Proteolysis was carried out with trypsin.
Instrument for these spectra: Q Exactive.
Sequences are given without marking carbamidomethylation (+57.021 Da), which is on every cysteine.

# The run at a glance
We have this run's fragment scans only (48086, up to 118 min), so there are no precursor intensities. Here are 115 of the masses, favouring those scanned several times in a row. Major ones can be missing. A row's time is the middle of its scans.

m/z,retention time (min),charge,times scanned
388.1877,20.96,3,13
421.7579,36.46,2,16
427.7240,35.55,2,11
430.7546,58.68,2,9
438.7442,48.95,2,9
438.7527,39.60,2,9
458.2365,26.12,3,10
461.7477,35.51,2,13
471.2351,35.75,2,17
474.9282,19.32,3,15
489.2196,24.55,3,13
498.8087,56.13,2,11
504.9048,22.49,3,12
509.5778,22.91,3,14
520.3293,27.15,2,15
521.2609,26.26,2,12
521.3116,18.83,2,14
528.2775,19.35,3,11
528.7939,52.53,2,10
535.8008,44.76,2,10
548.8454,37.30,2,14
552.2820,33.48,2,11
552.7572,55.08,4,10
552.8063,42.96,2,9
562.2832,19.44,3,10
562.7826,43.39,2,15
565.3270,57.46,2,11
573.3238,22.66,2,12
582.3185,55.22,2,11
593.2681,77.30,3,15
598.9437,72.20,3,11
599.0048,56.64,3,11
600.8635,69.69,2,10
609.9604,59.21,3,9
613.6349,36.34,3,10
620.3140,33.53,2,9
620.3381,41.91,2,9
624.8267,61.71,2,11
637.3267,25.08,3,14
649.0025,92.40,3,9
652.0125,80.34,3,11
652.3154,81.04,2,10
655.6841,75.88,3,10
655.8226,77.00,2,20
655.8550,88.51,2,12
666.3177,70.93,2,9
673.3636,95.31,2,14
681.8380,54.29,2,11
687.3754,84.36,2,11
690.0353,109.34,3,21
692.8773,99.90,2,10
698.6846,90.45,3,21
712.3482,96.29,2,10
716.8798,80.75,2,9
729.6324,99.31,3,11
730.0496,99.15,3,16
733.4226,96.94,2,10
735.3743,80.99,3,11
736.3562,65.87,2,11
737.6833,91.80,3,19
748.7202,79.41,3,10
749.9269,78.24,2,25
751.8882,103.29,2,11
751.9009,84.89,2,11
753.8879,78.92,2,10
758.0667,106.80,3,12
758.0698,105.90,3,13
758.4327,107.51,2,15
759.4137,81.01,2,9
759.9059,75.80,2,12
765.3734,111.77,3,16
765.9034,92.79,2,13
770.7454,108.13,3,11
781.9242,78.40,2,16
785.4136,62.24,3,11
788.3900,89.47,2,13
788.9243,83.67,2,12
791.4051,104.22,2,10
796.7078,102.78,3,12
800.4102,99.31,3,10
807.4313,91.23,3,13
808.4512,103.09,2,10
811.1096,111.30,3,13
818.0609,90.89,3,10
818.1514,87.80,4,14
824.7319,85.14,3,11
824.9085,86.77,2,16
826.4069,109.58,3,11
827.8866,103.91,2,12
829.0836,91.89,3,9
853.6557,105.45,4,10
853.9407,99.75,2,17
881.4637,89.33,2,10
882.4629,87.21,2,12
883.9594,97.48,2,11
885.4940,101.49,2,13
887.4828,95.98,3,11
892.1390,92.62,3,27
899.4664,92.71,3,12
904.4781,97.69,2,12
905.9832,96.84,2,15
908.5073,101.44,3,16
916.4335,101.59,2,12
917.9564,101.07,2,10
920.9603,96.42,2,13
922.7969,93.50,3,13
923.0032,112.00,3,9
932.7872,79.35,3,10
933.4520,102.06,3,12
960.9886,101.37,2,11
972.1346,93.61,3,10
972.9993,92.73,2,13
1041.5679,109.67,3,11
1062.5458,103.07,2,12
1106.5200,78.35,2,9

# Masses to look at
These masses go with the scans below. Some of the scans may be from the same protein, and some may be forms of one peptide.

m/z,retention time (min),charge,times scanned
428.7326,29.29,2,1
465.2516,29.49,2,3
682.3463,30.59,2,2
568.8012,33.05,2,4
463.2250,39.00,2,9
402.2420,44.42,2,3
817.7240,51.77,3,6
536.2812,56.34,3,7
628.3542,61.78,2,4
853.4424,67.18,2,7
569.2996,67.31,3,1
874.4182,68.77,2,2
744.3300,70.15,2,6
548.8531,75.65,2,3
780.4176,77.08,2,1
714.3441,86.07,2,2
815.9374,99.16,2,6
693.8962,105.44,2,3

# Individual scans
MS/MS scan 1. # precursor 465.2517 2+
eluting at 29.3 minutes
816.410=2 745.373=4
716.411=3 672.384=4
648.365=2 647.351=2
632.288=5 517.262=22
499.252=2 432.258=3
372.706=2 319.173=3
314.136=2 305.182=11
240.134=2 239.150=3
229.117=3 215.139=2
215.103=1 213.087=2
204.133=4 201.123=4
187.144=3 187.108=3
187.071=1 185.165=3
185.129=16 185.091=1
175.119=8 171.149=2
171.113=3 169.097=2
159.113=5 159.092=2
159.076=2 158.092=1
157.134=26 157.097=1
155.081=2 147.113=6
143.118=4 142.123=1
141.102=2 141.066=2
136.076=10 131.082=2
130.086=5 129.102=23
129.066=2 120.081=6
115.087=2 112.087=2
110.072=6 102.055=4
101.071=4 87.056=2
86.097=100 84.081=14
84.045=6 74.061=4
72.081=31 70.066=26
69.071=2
Peptide call: LAIDPDTGK (firm)
Peak assignments: 70.066 -> immonium P; 74.061 -> immonium T; 84.081 -> immonium K-NH3; 86.097 -> immonium L/I; 129.102 -> y1-H2O; 130.086 -> y1-NH3; 131.082 -> int. TG-CO; 141.066 -> int. TG-H2O; 147.113 -> y1; 157.134 -> a2; 159.076 -> int. TG; 185.091 -> int. DP-CO; 185.129 -> b2; 187.108 -> y2-NH3; 201.123 -> int. ID-CO; 204.133 -> y2; 213.087 -> int. DP; 229.117 -> int. ID; 305.182 -> y3; 314.136 -> int. PDT; 499.252 -> y5-H2O; 517.262 -> y5; 632.288 -> y6; 745.373 -> y7; 816.410 -> y8

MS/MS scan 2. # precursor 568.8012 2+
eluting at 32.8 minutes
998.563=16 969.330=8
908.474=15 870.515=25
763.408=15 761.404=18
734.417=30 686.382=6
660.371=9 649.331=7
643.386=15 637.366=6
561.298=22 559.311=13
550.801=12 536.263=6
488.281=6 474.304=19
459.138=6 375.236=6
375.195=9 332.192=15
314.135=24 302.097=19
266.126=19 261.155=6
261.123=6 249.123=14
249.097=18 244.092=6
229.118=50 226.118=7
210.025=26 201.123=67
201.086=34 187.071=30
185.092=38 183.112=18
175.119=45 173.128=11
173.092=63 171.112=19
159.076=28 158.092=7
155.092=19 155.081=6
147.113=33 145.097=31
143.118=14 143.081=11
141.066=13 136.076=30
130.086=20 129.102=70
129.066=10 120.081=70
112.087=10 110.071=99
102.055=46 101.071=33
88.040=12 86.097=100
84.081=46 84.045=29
Peptide call: VEFTVTQGQK (firm)
Peak assignments: 84.045 -> immonium E-H2O; 84.081 -> immonium K-NH3; 101.071 -> immonium Q; 102.055 -> immonium E; 120.081 -> immonium F; 129.102 -> y1-H2O; 130.086 -> y1-NH3; 147.113 -> y1; 201.123 -> a2; 229.118 -> b2; 332.192 -> y3; 561.298 -> y5; 660.371 -> y6

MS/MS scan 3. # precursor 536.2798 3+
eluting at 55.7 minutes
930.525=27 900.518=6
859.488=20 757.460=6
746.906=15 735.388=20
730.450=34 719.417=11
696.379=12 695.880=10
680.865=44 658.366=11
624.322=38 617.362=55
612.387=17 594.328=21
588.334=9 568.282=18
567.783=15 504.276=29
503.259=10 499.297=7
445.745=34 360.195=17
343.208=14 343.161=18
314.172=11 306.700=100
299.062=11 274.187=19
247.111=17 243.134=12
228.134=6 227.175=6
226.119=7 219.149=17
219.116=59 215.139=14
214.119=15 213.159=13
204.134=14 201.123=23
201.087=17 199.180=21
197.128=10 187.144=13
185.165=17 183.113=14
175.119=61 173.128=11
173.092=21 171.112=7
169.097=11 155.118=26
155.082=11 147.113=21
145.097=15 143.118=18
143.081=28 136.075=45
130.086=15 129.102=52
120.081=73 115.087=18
Peptide call: none found

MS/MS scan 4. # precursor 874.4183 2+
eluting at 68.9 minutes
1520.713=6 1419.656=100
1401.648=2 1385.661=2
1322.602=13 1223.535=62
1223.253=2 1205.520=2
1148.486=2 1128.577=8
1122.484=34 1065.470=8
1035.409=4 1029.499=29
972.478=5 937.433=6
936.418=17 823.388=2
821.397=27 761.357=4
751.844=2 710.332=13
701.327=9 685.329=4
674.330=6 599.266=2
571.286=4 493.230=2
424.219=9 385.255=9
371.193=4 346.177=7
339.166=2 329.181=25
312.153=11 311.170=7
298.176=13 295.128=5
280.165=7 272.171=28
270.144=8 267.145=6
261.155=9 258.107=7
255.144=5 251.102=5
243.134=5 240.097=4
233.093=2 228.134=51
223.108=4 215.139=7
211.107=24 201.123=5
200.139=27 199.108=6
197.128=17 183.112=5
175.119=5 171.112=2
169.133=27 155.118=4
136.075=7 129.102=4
Peptide call: NLTPVTGEDFCEIPR (firm)
Peak assignments: 169.133 -> int. PV-CO; 171.112 -> int. TP-CO; 175.119 -> y1; 183.112 -> int. VT-H2O; 197.128 -> int. PV; 199.108 -> int. TP; 200.139 -> a2; 201.123 -> int. VT; 211.107 -> b2-NH3; 215.139 -> int. LT; 228.134 -> b2; 243.134 -> int. EI; 255.144 -> y2-NH3; 272.171 -> y2; 280.165 -> int. TPV-H2O; 298.176 -> int. TPV; 311.170 -> b3-H2O; 312.153 -> b3-NH3; 329.181 -> b3; 385.255 -> y3; 599.266 -> int. PVTGED; 674.330 -> y5; 701.327 -> y12-H2O 2+; 710.332 -> y12 2+; 751.844 -> y13-H2O 2+; 821.397 -> y6; 936.418 -> y7; 1065.470 -> y8; 1122.484 -> y9; 1205.520 -> y10-H2O; 1223.535 -> y10; 1322.602 -> y11; 1401.648 -> y12-H2O; 1419.656 -> y12; 1520.713 -> y13
Likely also present: YSIEQVGVSTNFYGGK [z=2] - 251.102 -> b2; 261.155 -> y3; 424.219 -> y4; 493.230 -> b4; 571.286 -> y5; 685.329 -> y6; 972.478 -> y9; 1029.499 -> y10; 1385.661 -> y13

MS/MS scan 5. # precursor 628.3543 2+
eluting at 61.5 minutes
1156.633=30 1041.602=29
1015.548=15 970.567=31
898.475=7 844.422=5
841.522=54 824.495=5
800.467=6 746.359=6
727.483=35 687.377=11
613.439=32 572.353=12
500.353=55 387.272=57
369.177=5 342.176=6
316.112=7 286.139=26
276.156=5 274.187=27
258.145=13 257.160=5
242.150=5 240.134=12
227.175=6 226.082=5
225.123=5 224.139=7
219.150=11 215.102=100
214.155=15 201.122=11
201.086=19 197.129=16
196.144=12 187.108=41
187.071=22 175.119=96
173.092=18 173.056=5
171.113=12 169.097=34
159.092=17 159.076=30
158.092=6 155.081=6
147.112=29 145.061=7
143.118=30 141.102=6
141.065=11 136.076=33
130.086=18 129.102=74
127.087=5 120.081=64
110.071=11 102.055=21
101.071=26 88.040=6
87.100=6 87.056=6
Peptide call: VDAENNLLLVR (firm)
Peak assignments: 87.056 -> immonium N; 88.040 -> immonium D; 102.055 -> immonium E; 158.092 -> y1-NH3; 159.076 -> int. DA-CO; 173.092 -> int. AE-CO; 175.119 -> y1; 187.071 -> int. DA; 187.108 -> a2; 201.086 -> int. AE; 215.102 -> b2; 227.175 -> int. LL; 257.160 -> y2-NH3; 258.145 -> a3; 274.187 -> y2; 286.139 -> b3; 316.112 -> int. DAE; 342.176 -> int. NNL; 387.272 -> y3; 500.353 -> y4; 613.439 -> y5; 727.483 -> y6; 824.495 -> y7-NH3; 841.522 -> y7; 970.567 -> y8; 1041.602 -> y9; 1156.633 -> y10

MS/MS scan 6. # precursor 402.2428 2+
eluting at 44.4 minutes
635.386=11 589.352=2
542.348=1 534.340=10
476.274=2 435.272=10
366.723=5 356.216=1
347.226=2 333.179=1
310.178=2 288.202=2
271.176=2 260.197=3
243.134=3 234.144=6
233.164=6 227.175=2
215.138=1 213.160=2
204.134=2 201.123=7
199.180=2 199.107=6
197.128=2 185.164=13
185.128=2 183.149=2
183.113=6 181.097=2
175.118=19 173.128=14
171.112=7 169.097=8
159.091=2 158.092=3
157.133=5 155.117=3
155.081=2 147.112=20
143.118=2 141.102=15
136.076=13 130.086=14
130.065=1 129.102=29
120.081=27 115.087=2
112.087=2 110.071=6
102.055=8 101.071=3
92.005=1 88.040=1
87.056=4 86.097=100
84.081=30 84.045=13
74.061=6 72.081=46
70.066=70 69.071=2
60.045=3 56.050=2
Peptide call: APTVFLR (good)
Peak assignments: 70.066 -> immonium P; 72.081 -> immonium V; 74.061 -> immonium T; 86.097 -> immonium L/I; 112.087 -> immonium R-NH3; 120.081 -> immonium F; 141.102 -> a2; 158.092 -> y1-NH3; 169.097 -> b2; 171.112 -> int. PT-CO; 173.128 -> int. TV-CO; 175.118 -> y1; 181.097 -> int. PT-H2O; 183.113 -> int. TV-H2O; 199.107 -> int. PT; 201.123 -> int. TV; 271.176 -> y2-NH3; 288.202 -> y2; 366.723 -> y6 2+; 435.272 -> y3; 534.340 -> y4; 635.386 -> y5

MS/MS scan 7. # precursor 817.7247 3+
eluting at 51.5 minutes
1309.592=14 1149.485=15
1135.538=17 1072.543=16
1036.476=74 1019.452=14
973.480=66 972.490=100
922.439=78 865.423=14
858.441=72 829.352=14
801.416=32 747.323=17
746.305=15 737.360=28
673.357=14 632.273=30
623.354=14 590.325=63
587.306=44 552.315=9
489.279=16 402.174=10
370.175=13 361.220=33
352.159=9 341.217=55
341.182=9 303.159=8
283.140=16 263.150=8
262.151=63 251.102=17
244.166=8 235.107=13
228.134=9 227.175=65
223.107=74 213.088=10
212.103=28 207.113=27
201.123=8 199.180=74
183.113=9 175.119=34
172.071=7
Peptide call: ILNPNASFDNTEVNGGAM[+15.9949]TQVSR (firm)
Peak assignments: 172.071 -> int. NG; 175.119 -> y1; 199.180 -> a2; 207.113 -> int. SF-CO; 212.103 -> int. NP; 227.175 -> b2; 228.134 -> int. LN; 235.107 -> int. SF; 262.151 -> y2; 283.140 -> int. PNA; 341.217 -> b3; 361.220 -> y3; 370.175 -> int. PNAS; 489.279 -> y4; 552.315 -> b5; 590.325 -> y5; 623.354 -> b6; 737.360 -> y6; 801.416 -> y8-CH4SO; 858.441 -> y9-CH4SO; 865.423 -> y8; 922.439 -> y9; 972.490 -> b9; 1019.452 -> y10-NH3; 1036.476 -> y10; 1135.538 -> y11

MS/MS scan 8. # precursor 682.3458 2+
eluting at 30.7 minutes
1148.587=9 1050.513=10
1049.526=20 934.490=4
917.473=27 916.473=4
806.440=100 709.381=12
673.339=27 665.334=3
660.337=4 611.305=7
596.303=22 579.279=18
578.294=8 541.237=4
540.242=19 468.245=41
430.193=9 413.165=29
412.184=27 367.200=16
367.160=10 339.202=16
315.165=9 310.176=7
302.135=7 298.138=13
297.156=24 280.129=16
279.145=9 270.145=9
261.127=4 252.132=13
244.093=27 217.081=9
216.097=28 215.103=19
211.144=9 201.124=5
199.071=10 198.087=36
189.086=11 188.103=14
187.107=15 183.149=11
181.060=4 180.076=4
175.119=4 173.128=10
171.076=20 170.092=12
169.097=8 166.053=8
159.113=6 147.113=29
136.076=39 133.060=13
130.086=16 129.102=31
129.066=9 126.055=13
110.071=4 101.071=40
Peptide call: QSVDQPIQTGYK (firm)
Peak assignments: 101.071 -> a1; 129.102 -> y1-H2O; 130.086 -> y1-NH3; 136.076 -> immonium Y; 147.113 -> y1; 159.113 -> int. SV-CO; 169.097 -> int. SV-H2O; 183.149 -> int. PI-CO; 187.107 -> int. SV; 188.103 -> a2; 198.087 -> b2-H2O; 199.071 -> b2-NH3; 211.144 -> int. PI; 215.103 -> int. VD; 216.097 -> b2; 244.093 -> int. DQ; 297.156 -> b3-H2O; 298.138 -> b3-NH3; 302.135 -> int. SVD; 310.176 -> y2; 315.165 -> b3; 339.202 -> int. QPI; 367.200 -> y3; 412.184 -> b4-H2O; 413.165 -> b4-NH3; 430.193 -> b4; 468.245 -> y4; 540.242 -> b5-H2O; 578.294 -> y5-H2O; 579.279 -> y5-NH3; 596.303 -> y5; 660.337 -> int. PIQTGY; 673.339 -> p-H2O 2+; 709.381 -> y6; 806.440 -> y7; 917.473 -> y8-NH3; 934.490 -> y8; 1049.526 -> y9; 1148.587 -> y10

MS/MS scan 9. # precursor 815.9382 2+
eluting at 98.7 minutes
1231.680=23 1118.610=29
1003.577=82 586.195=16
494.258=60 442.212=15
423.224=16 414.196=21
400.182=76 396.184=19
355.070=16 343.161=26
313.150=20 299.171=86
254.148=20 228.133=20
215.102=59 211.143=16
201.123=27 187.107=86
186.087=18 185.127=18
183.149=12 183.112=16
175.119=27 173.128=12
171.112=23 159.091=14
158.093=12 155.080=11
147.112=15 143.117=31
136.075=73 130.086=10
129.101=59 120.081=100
Peptide call: DVQGIDPVSLIAFEK (firm)
Peak assignments: 120.081 -> immonium F; 129.101 -> y1-H2O; 130.086 -> y1-NH3; 143.117 -> int. GI-CO; 147.112 -> y1; 158.093 -> int. QG-CO; 171.112 -> int. GI; 173.128 -> int. SL-CO; 183.112 -> int. SL-H2O; 185.127 -> int. IA; 186.087 -> int. QG; 187.107 -> a2; 201.123 -> int. SL; 215.102 -> b2; 228.133 -> int. VQ; 299.171 -> int. QGI; 343.161 -> b3; 400.182 -> b4; 414.196 -> int. QGID; 423.224 -> y3; 494.258 -> y4; 1003.577 -> y9; 1118.610 -> y10; 1231.680 -> y11

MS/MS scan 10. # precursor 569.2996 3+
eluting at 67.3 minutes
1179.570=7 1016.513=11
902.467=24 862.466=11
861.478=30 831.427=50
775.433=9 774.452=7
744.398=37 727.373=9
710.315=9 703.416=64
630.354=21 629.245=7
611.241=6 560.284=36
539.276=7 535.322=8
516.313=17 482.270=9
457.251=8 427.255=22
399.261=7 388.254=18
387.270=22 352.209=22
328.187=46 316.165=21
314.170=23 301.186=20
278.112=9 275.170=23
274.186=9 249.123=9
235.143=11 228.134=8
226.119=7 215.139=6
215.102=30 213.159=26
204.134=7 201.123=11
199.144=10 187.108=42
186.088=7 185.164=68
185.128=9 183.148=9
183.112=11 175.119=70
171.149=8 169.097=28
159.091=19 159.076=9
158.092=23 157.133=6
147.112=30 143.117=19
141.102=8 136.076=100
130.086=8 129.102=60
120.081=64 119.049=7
Peptide call: DGTQGTSVVSAPAFLGAK (good)
Peak assignments: 120.081 -> immonium F; 129.102 -> y1-H2O; 130.086 -> y1-NH3; 147.112 -> y1; 201.123 -> y2-NH3; 275.170 -> y3; 316.165 -> int. PAF; 352.209 -> y7 2+; 388.254 -> y4; 535.322 -> y5; 629.245 -> b7-H2O; 703.416 -> y7; 774.452 -> y8; 861.478 -> y9

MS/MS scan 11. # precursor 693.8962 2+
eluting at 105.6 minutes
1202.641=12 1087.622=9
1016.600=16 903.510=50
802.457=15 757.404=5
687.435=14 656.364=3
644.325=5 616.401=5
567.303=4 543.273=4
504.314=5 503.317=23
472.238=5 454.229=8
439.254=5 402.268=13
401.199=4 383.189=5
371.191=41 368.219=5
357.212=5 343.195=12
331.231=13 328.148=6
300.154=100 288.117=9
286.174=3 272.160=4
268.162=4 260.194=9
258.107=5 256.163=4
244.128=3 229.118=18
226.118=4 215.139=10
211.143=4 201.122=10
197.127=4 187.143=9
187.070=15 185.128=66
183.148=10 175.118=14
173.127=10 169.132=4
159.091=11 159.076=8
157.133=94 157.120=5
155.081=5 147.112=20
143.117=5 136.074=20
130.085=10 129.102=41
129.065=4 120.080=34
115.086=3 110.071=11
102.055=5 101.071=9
Peptide call: ALDALTDAITAALK (firm)
Peak assignments: 129.102 -> y1-H2O; 130.085 -> y1-NH3; 147.112 -> y1; 157.133 -> a2; 159.076 -> int. DA-CO; 185.128 -> b2; 187.070 -> int. DA; 187.143 -> int. LT-CO; 197.127 -> int. LT-H2O; 201.122 -> int. LD-CO; 215.139 -> int. LT; 226.118 -> int. TAA-H2O; 229.118 -> int. LD; 244.128 -> int. TAA; 256.163 -> int. AAL; 260.194 -> y2; 268.162 -> int. ALT-H2O; 272.160 -> a3; 286.174 -> int. ALT; 288.117 -> int. TDA; 300.154 -> b3; 331.231 -> y3; 343.195 -> a4; 357.212 -> int. AITA; 371.191 -> b4; 401.199 -> int. DALT; 402.268 -> y4; 503.317 -> y5; 567.303 -> b6-H2O; 616.401 -> y6; 687.435 -> y7; 802.457 -> y8; 903.510 -> y9; 1016.600 -> y10; 1087.622 -> y11; 1202.641 -> y12

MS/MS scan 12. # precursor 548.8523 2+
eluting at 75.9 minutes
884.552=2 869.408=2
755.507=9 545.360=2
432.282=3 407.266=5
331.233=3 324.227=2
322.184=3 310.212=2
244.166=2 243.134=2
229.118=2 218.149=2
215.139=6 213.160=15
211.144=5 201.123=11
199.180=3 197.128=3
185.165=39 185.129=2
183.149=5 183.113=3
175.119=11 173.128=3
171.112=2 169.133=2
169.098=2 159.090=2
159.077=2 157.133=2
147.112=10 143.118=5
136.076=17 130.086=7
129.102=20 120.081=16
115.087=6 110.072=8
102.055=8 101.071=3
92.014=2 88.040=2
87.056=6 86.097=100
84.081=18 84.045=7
Peptide call: VIEPLITLAK (firm)
Peak assignments: 84.045 -> immonium E-H2O; 84.081 -> immonium K-NH3; 86.097 -> immonium L/I; 102.055 -> immonium E; 129.102 -> y1-H2O; 130.086 -> y1-NH3; 147.112 -> y1; 157.133 -> int. LA-CO; 183.149 -> int. PL-CO; 185.129 -> int. LA; 185.165 -> a2; 197.128 -> int. IT-H2O; 201.123 -> y2-NH3; 211.144 -> int. PL; 213.160 -> b2; 215.139 -> int. IT; 218.149 -> y2; 243.134 -> int. IE; 324.227 -> int. PLI; 331.233 -> y3; 432.282 -> y4; 545.360 -> y5; 755.507 -> y7; 884.552 -> y8

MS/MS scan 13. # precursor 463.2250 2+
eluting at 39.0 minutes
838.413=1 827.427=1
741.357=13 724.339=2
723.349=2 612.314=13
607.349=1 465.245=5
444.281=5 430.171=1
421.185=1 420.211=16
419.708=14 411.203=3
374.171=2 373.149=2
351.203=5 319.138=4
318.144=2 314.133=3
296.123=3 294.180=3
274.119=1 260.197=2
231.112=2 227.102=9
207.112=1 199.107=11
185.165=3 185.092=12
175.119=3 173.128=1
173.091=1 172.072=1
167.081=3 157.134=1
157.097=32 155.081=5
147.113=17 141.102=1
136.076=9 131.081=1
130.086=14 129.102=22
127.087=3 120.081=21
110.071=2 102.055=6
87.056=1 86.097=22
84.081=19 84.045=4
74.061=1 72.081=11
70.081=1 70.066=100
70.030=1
Peptide call: SPEFNGFK (firm)
Peak assignments: 70.066 -> immonium P; 84.045 -> immonium E-H2O; 84.081 -> immonium K-NH3; 87.056 -> immonium N; 102.055 -> immonium E; 120.081 -> immonium F; 129.102 -> y1-H2O; 130.086 -> y1-NH3; 147.113 -> y1; 157.097 -> a2; 167.081 -> b2-H2O; 172.072 -> int. NG; 185.092 -> b2; 199.107 -> int. PE-CO; 227.102 -> int. PE; 294.180 -> y2; 296.123 -> b3-H2O; 314.133 -> b3; 319.138 -> int. FNG; 351.203 -> y3; 374.171 -> int. PEF; 419.708 -> y7 2+; 465.245 -> y4; 612.314 -> y5; 723.349 -> y6-H2O; 741.357 -> y6; 838.413 -> y7

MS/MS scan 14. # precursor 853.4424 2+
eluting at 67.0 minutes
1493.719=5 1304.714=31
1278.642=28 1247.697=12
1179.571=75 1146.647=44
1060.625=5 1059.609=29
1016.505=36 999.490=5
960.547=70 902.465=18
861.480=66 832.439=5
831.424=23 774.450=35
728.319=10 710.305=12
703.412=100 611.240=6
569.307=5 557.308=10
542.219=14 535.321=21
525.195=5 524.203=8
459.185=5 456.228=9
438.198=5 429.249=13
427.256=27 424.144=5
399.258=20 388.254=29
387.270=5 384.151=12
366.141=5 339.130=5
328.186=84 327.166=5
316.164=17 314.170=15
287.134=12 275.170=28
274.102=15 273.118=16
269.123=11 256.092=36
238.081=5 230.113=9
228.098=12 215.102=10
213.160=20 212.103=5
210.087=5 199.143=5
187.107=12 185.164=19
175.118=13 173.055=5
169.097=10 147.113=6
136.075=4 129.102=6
The same neutral mass as scan 10, in a different charge state and at about the same time. Recurring here: scan 10's y1, y3, y4, y5, y7, y8 and y9.
Peptide call: DGTQGTSVVSAPAFLGAK (firm)
Peak assignments: 129.102 -> y1-H2O; 147.113 -> y1; 169.097 -> int. AP; 173.055 -> b2; 187.107 -> int. SV; 199.143 -> int. VV; 212.103 -> int. TQ-H2O; 230.113 -> int. TQ; 256.092 -> b3-H2O; 269.123 -> int. GTQ-H2O; 274.102 -> b3; 275.170 -> y3; 287.134 -> int. GTQ; 316.164 -> int. PAF; 327.166 -> int. SAPA; 384.151 -> b4-H2O; 388.254 -> y4; 429.249 -> int. PAFL; 459.185 -> b5; 535.321 -> y5; 542.219 -> b6-H2O; 557.308 -> int. PAFLGA; 703.412 -> y7; 728.319 -> b8-H2O; 774.450 -> y8; 861.480 -> y9; 960.547 -> y10; 1059.609 -> y11; 1146.647 -> y12; 1247.697 -> y13; 1304.714 -> y14

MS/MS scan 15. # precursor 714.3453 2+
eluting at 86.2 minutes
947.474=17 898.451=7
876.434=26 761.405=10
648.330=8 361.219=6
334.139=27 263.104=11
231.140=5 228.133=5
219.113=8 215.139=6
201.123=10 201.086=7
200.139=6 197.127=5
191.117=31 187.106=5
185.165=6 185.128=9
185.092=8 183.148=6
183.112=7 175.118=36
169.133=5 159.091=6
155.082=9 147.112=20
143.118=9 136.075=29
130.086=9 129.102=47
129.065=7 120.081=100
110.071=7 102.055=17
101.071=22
Peptide call: AFDFADLASESVR (firm)
Peak assignments: 102.055 -> immonium E; 120.081 -> immonium F; 175.118 -> y1; 185.128 -> int. LA; 187.106 -> int. SV; 191.117 -> a2; 219.113 -> b2; 263.104 -> int. FD; 334.139 -> b3; 361.219 -> y3; 648.330 -> y6; 761.405 -> y7; 876.434 -> y8; 947.474 -> y9

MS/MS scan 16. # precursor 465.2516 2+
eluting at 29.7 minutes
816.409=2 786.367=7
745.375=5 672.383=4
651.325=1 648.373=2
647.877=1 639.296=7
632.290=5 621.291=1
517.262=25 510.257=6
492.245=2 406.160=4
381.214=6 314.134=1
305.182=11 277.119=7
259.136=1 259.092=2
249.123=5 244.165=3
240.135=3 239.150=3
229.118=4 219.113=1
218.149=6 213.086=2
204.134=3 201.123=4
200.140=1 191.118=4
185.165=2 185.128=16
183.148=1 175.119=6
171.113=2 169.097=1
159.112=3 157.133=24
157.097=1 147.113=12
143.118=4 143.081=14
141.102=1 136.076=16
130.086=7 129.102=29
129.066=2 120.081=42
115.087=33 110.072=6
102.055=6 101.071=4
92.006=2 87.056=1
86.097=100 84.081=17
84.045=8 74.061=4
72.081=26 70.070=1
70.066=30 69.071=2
Same precursor as scan 1 and at about the same time. Shared peaks include that scan's b2, y1, y2, y3, y5, y6, y7 and y8.
Peptide call: LAIDPDTGK (firm)
Peak assignments: 70.066 -> immonium P; 74.061 -> immonium T; 84.081 -> immonium K-NH3; 86.097 -> immonium L/I; 129.102 -> y1-H2O; 130.086 -> y1-NH3; 147.113 -> y1; 157.133 -> a2; 185.128 -> b2; 201.123 -> int. ID-CO; 204.134 -> y2; 213.086 -> int. DP; 229.118 -> int. ID; 259.136 -> y5 2+; 305.182 -> y3; 314.134 -> int. PDT; 517.262 -> y5; 632.290 -> y6; 745.375 -> y7; 816.409 -> y8

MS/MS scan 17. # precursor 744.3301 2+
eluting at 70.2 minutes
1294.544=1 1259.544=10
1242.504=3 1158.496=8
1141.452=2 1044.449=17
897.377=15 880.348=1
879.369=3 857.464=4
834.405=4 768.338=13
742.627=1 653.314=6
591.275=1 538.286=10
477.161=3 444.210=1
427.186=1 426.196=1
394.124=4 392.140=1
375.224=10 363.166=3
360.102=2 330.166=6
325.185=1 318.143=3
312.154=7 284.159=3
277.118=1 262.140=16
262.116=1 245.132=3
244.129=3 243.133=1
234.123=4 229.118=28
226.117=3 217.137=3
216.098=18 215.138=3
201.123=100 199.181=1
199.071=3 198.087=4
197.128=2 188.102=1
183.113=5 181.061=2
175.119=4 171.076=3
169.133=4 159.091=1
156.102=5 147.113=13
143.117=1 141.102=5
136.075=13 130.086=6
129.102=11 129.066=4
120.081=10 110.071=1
Peptide call: DITNFEDDYLDK (firm)
Peak assignments: 120.081 -> immonium F; 129.102 -> y1-H2O; 130.086 -> y1-NH3; 136.075 -> immonium Y; 147.113 -> y1; 188.102 -> int. TN-CO; 197.128 -> int. IT-H2O; 198.087 -> int. TN-H2O; 201.123 -> a2; 215.138 -> int. IT; 216.098 -> int. TN; 229.118 -> b2; 234.123 -> int. NF-CO; 244.129 -> y2-H2O; 262.116 -> int. NF; 262.140 -> y2; 277.118 -> int. FE; 312.154 -> b3-H2O; 330.166 -> b3; 360.102 -> int. EDD; 363.166 -> int. TNF; 375.224 -> y3; 394.124 -> int. DDY; 426.196 -> b4-H2O; 427.186 -> b4-NH3; 444.210 -> b4; 538.286 -> y4; 591.275 -> b5; 653.314 -> y5; 768.338 -> y6; 879.369 -> y7-H2O; 880.348 -> y7-NH3; 897.377 -> y7; 1044.449 -> y8; 1158.496 -> y9; 1242.504 -> y10-NH3; 1259.544 -> y10

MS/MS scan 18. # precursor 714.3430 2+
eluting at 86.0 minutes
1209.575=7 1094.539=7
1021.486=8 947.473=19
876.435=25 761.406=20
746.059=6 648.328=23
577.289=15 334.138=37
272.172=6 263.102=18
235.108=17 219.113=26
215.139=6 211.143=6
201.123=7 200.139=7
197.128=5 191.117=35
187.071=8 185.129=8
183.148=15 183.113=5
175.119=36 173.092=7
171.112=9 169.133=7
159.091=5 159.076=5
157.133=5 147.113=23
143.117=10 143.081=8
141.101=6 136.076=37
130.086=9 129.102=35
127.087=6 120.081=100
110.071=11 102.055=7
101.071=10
The same precursor as scan 15 and at about the same time. Recurring here: scan 15's b2, b3, y1, y6, y7, y8 and y9.
Peptide call: AFDFADLASESVR (firm)
Peak assignments: 102.055 -> immonium E; 120.081 -> immonium F; 157.133 -> int. LA-CO; 159.076 -> int. AS; 175.119 -> y1; 185.129 -> int. LA; 187.071 -> int. AD; 191.117 -> a2; 219.113 -> b2; 235.108 -> int. FD-CO; 263.102 -> int. FD; 334.138 -> b3; 577.289 -> y5; 648.328 -> y6; 761.406 -> y7; 876.435 -> y8; 947.473 -> y9; 1094.539 -> y10; 1209.575 -> y11

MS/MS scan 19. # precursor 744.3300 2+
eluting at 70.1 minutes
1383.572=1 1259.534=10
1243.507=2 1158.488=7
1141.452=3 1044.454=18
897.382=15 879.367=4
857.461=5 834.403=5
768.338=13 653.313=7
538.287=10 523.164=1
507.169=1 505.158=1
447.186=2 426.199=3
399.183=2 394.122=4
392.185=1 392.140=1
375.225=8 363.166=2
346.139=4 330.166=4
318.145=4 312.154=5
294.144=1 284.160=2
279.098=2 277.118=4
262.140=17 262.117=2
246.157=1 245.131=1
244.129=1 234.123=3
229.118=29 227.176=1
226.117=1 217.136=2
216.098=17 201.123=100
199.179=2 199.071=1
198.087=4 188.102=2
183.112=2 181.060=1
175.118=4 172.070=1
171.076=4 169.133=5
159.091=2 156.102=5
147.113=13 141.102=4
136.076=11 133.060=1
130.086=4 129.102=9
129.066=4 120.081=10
The same precursor as scan 17 and at about the same time. The peaks in common include scan 17's y3, y4, y5, y6, y7, y8, y9 and y10.
Peptide call: DITNFEDDYLDK (firm)
Peak assignments: 120.081 -> immonium F; 129.102 -> y1-H2O; 130.086 -> y1-NH3; 136.076 -> immonium Y; 147.113 -> y1; 188.102 -> int. TN-CO; 198.087 -> int. TN-H2O; 201.123 -> a2; 216.098 -> int. TN; 229.118 -> b2; 234.123 -> int. NF-CO; 244.129 -> y2-H2O; 262.117 -> int. NF; 262.140 -> y2; 277.118 -> int. FE; 279.098 -> int. DY; 312.154 -> b3-H2O; 330.166 -> b3; 363.166 -> int. TNF; 375.225 -> y3; 394.122 -> int. DDY; 426.199 -> b4-H2O; 507.169 -> int. FEDD; 523.164 -> int. EDDY; 538.287 -> y4; 653.313 -> y5; 768.338 -> y6; 879.367 -> y7-H2O; 897.382 -> y7; 1044.454 -> y8; 1158.488 -> y9; 1259.534 -> y10

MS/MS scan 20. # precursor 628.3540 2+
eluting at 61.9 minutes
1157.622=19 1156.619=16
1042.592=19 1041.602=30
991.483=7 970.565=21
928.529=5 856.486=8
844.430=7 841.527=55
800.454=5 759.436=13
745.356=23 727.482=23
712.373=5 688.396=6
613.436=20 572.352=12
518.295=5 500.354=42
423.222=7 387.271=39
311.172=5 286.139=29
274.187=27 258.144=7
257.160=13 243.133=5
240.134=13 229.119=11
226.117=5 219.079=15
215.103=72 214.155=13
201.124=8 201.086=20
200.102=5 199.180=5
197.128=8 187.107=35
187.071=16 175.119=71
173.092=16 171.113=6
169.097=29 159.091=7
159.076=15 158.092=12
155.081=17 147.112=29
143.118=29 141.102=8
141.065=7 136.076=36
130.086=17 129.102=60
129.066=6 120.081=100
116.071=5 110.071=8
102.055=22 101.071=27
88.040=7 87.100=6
The same precursor as scan 5 and at about the same time. Recurring here: scan 5's y3, y4, y5, y6, y7, y8, y9 and y10.
Peptide call: VDAENNLLLVR (firm)
Peak assignments: 88.040 -> immonium D; 102.055 -> immonium E; 158.092 -> y1-NH3; 159.076 -> int. DA-CO; 173.092 -> int. AE-CO; 175.119 -> y1; 187.071 -> int. DA; 187.107 -> a2; 201.086 -> int. AE; 215.103 -> b2; 257.160 -> y2-NH3; 258.144 -> a3; 274.187 -> y2; 286.139 -> b3; 387.271 -> y3; 500.354 -> y4; 613.436 -> y5; 727.482 -> y6; 841.527 -> y7; 970.565 -> y8; 1041.602 -> y9; 1156.619 -> y10; 1157.622 -> y10 isotope
Likely also present: QALDDGLKDAPAAVETIR [z=3] - 200.102 -> b2; 518.295 -> y4; 688.396 -> y6; 759.436 -> y7; 856.486 -> y8

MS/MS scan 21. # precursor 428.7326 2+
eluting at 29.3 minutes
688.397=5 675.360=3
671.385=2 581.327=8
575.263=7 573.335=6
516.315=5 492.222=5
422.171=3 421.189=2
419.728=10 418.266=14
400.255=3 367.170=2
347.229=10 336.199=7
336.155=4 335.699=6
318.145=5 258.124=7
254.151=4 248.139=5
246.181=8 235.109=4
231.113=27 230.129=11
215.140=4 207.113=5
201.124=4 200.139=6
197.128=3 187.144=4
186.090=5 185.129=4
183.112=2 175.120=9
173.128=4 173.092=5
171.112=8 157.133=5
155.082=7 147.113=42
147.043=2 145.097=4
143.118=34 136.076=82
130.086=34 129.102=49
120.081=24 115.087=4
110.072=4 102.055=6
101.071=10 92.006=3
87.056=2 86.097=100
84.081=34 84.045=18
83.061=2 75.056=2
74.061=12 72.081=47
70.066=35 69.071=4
Peptide call: QFYATVK (firm)
Peak assignments: 72.081 -> immonium V; 74.061 -> immonium T; 84.045 -> immonium Q-NH3; 84.081 -> immonium K-NH3; 101.071 -> a1; 120.081 -> immonium F; 129.102 -> y1-H2O; 130.086 -> y1-NH3; 136.076 -> immonium Y; 147.113 -> y1; 201.124 -> y4-NH3 2+; 246.181 -> y2; 248.139 -> a2; 258.124 -> b2-H2O; 318.145 -> int. YAT-H2O; 336.155 -> int. YAT; 347.229 -> y3; 400.255 -> y4-H2O; 418.266 -> y4; 419.728 -> p-H2O 2+; 421.189 -> b3-H2O; 422.171 -> b3-NH3; 492.222 -> b4-H2O; 581.327 -> y5

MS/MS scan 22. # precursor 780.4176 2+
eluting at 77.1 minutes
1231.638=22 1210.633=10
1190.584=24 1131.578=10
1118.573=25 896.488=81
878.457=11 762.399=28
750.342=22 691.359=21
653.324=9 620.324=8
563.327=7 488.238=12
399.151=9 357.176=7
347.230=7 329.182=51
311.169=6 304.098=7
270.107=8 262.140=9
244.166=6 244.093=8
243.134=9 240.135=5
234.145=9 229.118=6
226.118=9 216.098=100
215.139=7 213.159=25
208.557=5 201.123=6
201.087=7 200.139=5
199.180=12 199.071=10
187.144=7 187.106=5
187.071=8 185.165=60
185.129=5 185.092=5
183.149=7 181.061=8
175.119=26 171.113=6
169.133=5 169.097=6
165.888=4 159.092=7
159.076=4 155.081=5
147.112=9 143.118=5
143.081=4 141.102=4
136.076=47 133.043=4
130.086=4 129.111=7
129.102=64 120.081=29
Peptide call: SQLIDQIAASADISK (firm)
Peak assignments: 129.102 -> y1-H2O; 130.086 -> y1-NH3; 147.112 -> y1; 199.071 -> b2-NH3; 216.098 -> b2; 234.145 -> y2; 311.169 -> b3-H2O; 329.182 -> b3; 347.230 -> y3; 357.176 -> int. IDQ; 620.324 -> y6; 691.359 -> y7; 762.399 -> y8; 1118.573 -> y11

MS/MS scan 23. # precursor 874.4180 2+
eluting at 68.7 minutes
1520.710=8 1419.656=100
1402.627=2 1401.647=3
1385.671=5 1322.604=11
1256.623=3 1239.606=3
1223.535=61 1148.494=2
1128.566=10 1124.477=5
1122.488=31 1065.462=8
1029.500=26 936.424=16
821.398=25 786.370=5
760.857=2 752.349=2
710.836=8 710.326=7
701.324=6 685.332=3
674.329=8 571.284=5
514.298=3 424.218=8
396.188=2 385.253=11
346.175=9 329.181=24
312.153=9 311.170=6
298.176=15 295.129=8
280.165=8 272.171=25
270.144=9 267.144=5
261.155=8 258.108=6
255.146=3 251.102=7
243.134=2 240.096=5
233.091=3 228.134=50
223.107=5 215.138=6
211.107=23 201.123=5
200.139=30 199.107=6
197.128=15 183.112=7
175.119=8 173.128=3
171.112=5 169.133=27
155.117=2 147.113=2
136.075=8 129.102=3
The same precursor as scan 4 and at about the same time. The peaks in common include that scan's y7, y8, y9, y10, y11, y12, y12 2+ and y13.
Peptide call: NLTPVTGEDFCEIPR (firm)
Peak assignments: 169.133 -> int. PV-CO; 171.112 -> int. TP-CO; 173.128 -> int. VT-CO; 175.119 -> y1; 183.112 -> int. VT-H2O; 197.128 -> int. PV; 199.107 -> int. TP; 200.139 -> a2; 201.123 -> int. VT; 211.107 -> b2-NH3; 215.138 -> int. LT; 228.134 -> b2; 243.134 -> int. EI; 255.146 -> y2-NH3; 272.171 -> y2; 280.165 -> int. TPV-H2O; 298.176 -> int. TPV; 311.170 -> b3-H2O; 312.153 -> b3-NH3; 329.181 -> b3; 385.253 -> y3; 514.298 -> y4; 674.329 -> y5; 701.324 -> y12-H2O 2+; 710.326 -> y12 2+; 752.349 -> y13-NH3 2+; 760.857 -> y13 2+; 821.398 -> y6; 936.424 -> y7; 1065.462 -> y8; 1122.488 -> y9; 1223.535 -> y10; 1322.604 -> y11; 1401.647 -> y12-H2O; 1402.627 -> y12-NH3; 1419.656 -> y12; 1520.710 -> y13
Likely also present: YSIEQVGVSTNFYGGK [z=2] - 147.113 -> y1; 251.102 -> b2; 261.155 -> y3; 424.218 -> y4; 571.284 -> y5; 685.332 -> y6; 1029.500 -> y10; 1128.566 -> y11; 1256.623 -> y12; 1385.671 -> y13

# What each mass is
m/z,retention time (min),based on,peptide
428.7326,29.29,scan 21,QFYATVK
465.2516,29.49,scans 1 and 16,LAIDPDTGK
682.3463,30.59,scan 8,QSVDQPIQTGYK
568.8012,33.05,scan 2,VEFTVTQGQK
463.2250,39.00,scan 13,SPEFNGFK
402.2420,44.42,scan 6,APTVFLR
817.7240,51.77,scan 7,ILNPNASFDNTEVNGGAM[+15.9949]TQVSR
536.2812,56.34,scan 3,no label
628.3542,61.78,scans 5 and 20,VDAENNLLLVR
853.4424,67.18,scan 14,DGTQGTSVVSAPAFLGAK
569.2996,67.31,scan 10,DGTQGTSVVSAPAFLGAK
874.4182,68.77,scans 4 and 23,NLTPVTGEDFCEIPR
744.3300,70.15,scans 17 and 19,DITNFEDDYLDK
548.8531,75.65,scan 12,VIEPLITLAK
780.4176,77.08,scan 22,SQLIDQIAASADISK
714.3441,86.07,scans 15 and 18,AFDFADLASESVR
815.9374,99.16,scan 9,DVQGIDPVSLIAFEK
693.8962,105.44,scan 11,ALDALTDAITAALK